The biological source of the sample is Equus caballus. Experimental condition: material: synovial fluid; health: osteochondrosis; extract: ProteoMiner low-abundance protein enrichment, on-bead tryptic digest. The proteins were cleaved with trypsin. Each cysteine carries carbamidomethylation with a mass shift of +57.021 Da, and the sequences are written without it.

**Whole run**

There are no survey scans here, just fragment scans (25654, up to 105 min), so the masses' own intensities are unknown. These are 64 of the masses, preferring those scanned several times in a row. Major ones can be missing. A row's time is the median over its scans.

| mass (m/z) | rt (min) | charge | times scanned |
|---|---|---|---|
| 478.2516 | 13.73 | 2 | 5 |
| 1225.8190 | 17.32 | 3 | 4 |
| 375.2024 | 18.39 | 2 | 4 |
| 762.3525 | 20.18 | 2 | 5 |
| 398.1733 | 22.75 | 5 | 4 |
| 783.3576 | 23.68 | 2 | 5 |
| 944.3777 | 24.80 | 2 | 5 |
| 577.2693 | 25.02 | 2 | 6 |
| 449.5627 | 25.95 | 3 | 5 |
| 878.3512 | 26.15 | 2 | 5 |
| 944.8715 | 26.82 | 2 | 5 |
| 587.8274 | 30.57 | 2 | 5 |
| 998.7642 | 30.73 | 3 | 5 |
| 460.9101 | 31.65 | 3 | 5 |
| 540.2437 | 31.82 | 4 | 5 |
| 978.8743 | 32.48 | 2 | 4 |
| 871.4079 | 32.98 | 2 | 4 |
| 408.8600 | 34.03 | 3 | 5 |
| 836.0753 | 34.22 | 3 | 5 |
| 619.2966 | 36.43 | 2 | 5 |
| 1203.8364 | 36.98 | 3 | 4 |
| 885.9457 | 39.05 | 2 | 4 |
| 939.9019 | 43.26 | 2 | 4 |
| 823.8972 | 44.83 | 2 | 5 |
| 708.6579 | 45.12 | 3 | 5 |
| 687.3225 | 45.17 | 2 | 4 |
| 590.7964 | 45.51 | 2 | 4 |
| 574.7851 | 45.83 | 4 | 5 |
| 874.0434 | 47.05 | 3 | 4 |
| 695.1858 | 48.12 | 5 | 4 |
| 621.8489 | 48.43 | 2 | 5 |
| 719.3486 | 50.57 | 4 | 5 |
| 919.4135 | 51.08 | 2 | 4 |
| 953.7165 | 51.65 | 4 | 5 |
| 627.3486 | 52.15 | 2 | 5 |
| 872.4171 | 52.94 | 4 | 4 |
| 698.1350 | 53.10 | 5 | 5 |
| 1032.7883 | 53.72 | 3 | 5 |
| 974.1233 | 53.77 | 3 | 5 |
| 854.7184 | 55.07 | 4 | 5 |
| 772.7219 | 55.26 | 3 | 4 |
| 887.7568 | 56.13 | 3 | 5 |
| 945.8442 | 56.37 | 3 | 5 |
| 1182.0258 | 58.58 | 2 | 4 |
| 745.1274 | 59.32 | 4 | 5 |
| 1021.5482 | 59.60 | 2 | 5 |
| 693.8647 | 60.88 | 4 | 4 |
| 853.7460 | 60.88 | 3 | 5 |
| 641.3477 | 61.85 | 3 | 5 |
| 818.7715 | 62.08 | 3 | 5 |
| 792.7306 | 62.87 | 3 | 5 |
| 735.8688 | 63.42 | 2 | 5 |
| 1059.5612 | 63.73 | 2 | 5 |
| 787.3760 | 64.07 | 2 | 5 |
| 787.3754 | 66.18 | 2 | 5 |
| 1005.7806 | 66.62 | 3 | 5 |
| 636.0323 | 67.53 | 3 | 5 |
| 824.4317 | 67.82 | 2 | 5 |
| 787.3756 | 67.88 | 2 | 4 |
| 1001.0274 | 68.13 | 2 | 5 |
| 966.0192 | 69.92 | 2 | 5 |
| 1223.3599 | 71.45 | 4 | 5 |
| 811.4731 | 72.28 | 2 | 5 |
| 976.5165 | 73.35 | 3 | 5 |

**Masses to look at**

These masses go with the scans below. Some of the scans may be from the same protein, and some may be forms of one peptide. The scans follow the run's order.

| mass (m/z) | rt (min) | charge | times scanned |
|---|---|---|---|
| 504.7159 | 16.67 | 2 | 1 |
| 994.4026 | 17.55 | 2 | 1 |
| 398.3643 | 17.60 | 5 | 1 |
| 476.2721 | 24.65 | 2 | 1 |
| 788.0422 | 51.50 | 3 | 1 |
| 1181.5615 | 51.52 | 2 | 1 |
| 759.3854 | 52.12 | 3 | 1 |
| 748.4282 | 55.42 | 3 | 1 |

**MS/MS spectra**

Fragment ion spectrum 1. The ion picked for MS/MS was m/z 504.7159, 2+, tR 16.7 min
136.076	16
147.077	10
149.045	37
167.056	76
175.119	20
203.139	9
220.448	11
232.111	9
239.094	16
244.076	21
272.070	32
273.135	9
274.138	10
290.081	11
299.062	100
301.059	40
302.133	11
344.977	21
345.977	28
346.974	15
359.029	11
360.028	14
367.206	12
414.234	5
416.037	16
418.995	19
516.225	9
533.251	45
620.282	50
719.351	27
Plausible peptides:
1. ECVSPCTR	99%
Source protein: von Willebrand factor (VWF, A0A9L0R734)
Fragment ions: y1 +R = 175.119; y4 +PCT = 533.251; y5 +S = 620.282; y6 +V = 719.351; b2 +EC = 290.081; y4-NH3 = 516.225; y5-NH3²⁺ = 302.133; b2-H2O = 272.070

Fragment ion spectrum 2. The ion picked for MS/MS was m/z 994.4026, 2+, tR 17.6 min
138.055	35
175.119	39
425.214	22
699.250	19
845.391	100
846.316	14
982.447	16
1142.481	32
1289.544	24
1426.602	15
Plausible peptides:
1. TDGCQHFCHPGHESYR	90%
Source protein: Vitamin K-dependent protein Z (PROZ, F6SR87)
Fragment ions: y1 +R = 175.119; y3 +SY = 425.214; y7 = 845.391; y8 +H = 982.447; y9 +C = 1142.481; y10 +F = 1289.544; y11 +H = 1426.602; b6 = 699.250; b7 +F = 846.316

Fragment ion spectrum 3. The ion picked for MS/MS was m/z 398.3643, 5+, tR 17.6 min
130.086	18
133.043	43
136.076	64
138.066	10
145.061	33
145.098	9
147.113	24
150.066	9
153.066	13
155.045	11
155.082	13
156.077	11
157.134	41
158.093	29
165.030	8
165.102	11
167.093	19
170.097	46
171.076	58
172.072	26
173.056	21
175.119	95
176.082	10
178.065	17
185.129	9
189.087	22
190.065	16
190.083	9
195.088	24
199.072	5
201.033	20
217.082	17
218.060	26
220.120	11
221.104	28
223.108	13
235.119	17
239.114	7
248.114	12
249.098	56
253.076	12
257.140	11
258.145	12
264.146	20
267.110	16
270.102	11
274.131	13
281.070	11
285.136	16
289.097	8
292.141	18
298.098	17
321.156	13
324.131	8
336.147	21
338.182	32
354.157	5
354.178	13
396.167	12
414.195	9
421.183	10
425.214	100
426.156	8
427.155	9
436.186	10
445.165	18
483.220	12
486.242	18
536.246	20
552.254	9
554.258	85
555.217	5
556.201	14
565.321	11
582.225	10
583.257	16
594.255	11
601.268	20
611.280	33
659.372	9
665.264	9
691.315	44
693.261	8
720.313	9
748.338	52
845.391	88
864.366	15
The same neutral mass as scan 2, at another charge and at about the same time. Recurring here: that scan's y1, y3 and y7.
Plausible peptides:
1. TDGCQHFCHPGHESYR	99%
Source protein: Vitamin K-dependent protein Z (PROZ, F6SR87)
Fragment ions: y1 +R = 175.119; y2 +Y = 338.182; y3 +S = 425.214; y4 +E = 554.258; y5 +H = 691.315; y6 +G = 748.338; y7 +P = 845.391; b2 +TD = 217.082; y1-NH3 = 158.093; y2-NH3 = 321.156; y4-H2O = 536.246; y7-H2O²⁺ = 414.195; y8-NH3²⁺ = 483.220; b2-H2O = 199.072; a2 = 189.087; internal HPG = 292.141; internal GHE = 324.131; internal PGHE = 421.183; internal CQH = 426.156; internal HFC = 445.165; internal HFCH = 582.225; imm C(cam) = 133.043; imm Y = 136.076

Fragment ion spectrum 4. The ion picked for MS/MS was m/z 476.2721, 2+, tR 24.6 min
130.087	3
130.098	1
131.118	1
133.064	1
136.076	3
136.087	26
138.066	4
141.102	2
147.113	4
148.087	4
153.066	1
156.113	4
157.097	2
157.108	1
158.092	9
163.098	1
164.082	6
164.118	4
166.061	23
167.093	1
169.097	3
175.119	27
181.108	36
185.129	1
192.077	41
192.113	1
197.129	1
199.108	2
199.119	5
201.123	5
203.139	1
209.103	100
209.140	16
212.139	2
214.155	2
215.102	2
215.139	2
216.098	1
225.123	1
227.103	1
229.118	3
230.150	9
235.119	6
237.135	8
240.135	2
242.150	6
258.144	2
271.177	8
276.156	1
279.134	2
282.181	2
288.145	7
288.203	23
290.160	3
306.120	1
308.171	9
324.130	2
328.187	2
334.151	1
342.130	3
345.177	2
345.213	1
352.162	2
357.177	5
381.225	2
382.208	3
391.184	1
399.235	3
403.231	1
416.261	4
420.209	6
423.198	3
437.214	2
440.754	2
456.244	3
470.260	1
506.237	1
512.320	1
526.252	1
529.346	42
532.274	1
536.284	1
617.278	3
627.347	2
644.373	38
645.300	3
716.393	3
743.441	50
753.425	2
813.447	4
Plausible peptides:
1. AHVDIQLR	99%
Source protein: Thiol proteinase inhibitor (KNG1, A0A5F5PUE2)
Fragment ions: y1 +R = 175.119; y2 +L = 288.203; y3 +Q = 416.261; y4 +I = 529.346; y5 +D = 644.373; y6 +V = 743.441; y7²⁺ +H = 440.754; b2 +AH = 209.103; b3 +V = 308.171; b4 +D = 423.198; b5 +I = 536.284; y1-H2O = 157.108; y1-NH3 = 158.092; y2-NH3 = 271.177; y3-NH3 = 399.235; y4-NH3 = 512.320; y5-NH3 = 627.347; b3-H2O = 290.160; a2 = 181.108; internal DI-CO = 201.123; internal HV-CO = 209.140; internal IQ-CO = 214.155; internal VD = 215.102; internal DI = 229.118; internal HV = 237.135; internal IQ = 242.150; internal VDI = 328.187; internal HVD = 352.162; internal DIQ = 357.177; internal VDIQ = 456.244; internal DIQL = 470.260

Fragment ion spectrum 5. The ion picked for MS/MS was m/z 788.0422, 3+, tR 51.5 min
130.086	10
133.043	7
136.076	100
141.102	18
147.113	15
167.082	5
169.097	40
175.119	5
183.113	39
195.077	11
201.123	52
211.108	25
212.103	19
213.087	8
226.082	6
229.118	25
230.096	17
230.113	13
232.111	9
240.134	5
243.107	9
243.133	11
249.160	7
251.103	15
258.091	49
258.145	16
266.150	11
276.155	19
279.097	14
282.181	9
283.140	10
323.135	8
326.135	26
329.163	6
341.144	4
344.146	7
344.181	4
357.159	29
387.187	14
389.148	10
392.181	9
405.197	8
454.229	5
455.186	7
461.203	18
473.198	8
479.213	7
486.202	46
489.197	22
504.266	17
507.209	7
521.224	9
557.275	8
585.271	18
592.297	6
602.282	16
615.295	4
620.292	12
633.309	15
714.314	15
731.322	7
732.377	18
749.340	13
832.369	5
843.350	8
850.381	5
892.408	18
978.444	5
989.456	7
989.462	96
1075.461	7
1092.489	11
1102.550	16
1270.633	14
Plausible peptides:
1. EVDYLETQNPALPCVEVEEK	99%
Source protein: Olfactomedin like 3 (OLFML3, A0A5F5PWX1)
Fragment ions: y1 +K = 147.113; y2 +E = 276.155; y3 +E = 405.197; y4 +V = 504.266; y5 +E = 633.309; y6 +V = 732.377; y7 +C = 892.408; y8 +P = 989.462; y9 +L = 1102.550; y11 +PA = 1270.633; b2 +EV = 229.118; b3 +D = 344.146; b4 +Y = 507.209; b5 +L = 620.292; b6 +E = 749.340; b7 +T = 850.381; b8 +Q = 978.444; b9 +N = 1092.489; y1-NH3 = 130.086; y2-H2O = 258.145; y3-H2O = 387.187; y5-H2O = 615.295; b2-H2O = 211.108; b3-H2O = 326.135; b4-H2O = 489.197; b5-H2O = 602.282; b6-H2O = 731.322; b7-H2O = 832.369; b9-NH3 = 1075.461; a2 = 201.123; a4 = 479.213; a5 = 592.297; internal PA-CO = 141.102; internal PA = 169.097; internal NP = 212.103; internal PC-CO = 230.096; internal TQ = 230.113; internal QN = 243.107; internal LE = 243.133; internal DY-CO = 251.103; internal PC = 258.091; internal DY = 279.097; internal PAL = 282.181; internal NPA = 283.140; internal LET = 344.181; internal PCV = 357.159; internal CVE = 389.148; internal DYL = 392.181; internal ETQN = 473.198; internal PCVE = 486.202; internal DYLE = 521.224; internal PCVEV = 585.271; internal PCVEVE = 714.314; imm C(cam) = 133.043; imm Y = 136.076

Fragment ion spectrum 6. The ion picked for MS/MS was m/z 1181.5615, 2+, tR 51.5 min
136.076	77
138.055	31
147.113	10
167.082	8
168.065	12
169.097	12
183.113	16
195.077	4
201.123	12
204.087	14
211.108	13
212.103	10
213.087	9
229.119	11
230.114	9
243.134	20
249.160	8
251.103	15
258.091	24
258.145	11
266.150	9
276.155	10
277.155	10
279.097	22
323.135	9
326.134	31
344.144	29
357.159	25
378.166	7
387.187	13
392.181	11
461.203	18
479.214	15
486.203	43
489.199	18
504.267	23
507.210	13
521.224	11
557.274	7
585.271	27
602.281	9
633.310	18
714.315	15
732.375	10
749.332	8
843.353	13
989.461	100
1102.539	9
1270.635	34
The same neutral mass as scan 5, in a different charge state and at about the same time. The peaks in common include that scan's y1, y2, y4, y5, y6, y8, y9 and y11.
Plausible peptides:
1. EVDYLETQNPALPCVEVEEK	99%
Source protein: Olfactomedin like 3 (OLFML3, A0A5F5PWX1)
Fragment ions: y1 +K = 147.113; y2 +E = 276.155; y4 +VE = 504.267; y5 +E = 633.310; y6 +V = 732.375; y8 +PC = 989.461; y9 +L = 1102.539; y11 +PA = 1270.635; b2 +EV = 229.119; b3 +D = 344.144; b4 +Y = 507.210; b6 +LE = 749.332; y2-H2O = 258.145; y3-H2O = 387.187; b2-H2O = 211.108; b3-H2O = 326.134; b4-H2O = 489.199; b5-H2O = 602.281; a2 = 201.123; a4 = 479.214; internal PA = 169.097; internal NP = 212.103; internal TQ = 230.114; internal LE = 243.134; internal YL-CO = 249.160; internal DY-CO = 251.103; internal PC = 258.091; internal YL = 277.155; internal DY = 279.097; internal PCV = 357.159; internal VDY = 378.166; internal DYL = 392.181; internal PCVE = 486.203; internal DYLE = 521.224; internal PCVEV = 585.271; internal PCVEVE = 714.315; imm Y = 136.076

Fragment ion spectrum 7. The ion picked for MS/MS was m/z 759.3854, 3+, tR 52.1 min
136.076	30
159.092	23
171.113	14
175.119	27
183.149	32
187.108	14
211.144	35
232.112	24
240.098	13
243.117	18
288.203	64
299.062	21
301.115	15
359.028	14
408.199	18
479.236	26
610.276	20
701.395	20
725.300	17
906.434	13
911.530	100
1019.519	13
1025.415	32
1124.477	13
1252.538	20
Plausible peptides:
1. HGGGVAMDGQDVQIPLLQGDLR	99%
Source protein: von Willebrand factor (VWF, A0A9L0R734)
Fragment ions: y1 +R = 175.119; y2 +L = 288.203; y6 = 701.395; y8 +PL = 911.530; b5 = 408.199; b6 +A = 479.236; b7 +M = 610.276; b8 +D = 725.300; b11 +GQD = 1025.415; b12 +V = 1124.477; b13 +Q = 1252.538; internal VA = 171.113; internal IP-CO = 183.149; internal IP = 211.144; internal DGQ = 301.115

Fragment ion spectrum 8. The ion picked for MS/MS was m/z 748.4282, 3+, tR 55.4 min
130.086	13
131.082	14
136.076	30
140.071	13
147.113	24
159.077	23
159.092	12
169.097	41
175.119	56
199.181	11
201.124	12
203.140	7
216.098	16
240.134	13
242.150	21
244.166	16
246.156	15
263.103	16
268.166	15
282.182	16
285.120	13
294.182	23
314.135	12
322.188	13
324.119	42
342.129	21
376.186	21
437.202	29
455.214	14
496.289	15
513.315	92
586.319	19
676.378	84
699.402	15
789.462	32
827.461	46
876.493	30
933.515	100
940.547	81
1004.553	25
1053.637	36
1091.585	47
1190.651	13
Plausible peptides:
1. KTVQELQLLVSAGSLYPAVAR	75%
Fragment ions: y1 +R = 175.119; y2 +A = 246.156; y5 +PAV = 513.315; y6 +Y = 676.378; y7 +L = 789.462; y8 +S = 876.493; y9 +G = 933.515; y10 +A = 1004.553; y11 +S = 1091.585; y12 +V = 1190.651; b5 = 586.319; b6 +L = 699.402; b7 +Q = 827.461; b8 +L = 940.547; b9 +L = 1053.637; y5-NH3 = 496.289; internal SA-CO = 131.082; internal SA = 159.077; internal PA = 169.097; internal TV = 201.124; internal SAG = 216.098; internal LQ = 242.150; internal PAV = 268.166; imm Y = 136.076

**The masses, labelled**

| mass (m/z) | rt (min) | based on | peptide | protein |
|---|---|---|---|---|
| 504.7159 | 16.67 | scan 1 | ECVSPCTR | VWF |
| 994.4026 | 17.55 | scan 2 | TDGCQHFCHPGHESYR | PROZ |
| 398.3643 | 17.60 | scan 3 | TDGCQHFCHPGHESYR | PROZ |
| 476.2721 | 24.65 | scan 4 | AHVDIQLR | KNG1 |
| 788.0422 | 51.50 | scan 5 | EVDYLETQNPALPCVEVEEK | OLFML3 |
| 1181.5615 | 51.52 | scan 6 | EVDYLETQNPALPCVEVEEK | OLFML3 |
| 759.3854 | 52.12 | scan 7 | HGGGVAMDGQDVQIPLLQGDLR | VWF |
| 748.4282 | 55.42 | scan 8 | KTVQELQLLVSAGSLYPAVAR (uncertain) | - |

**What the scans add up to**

- Scans 1 and 7: 2 peptides of von Willebrand factor (VWF, A0A9L0R734). These scans cover residues 418-425 and 575-596 of its 2928 residues.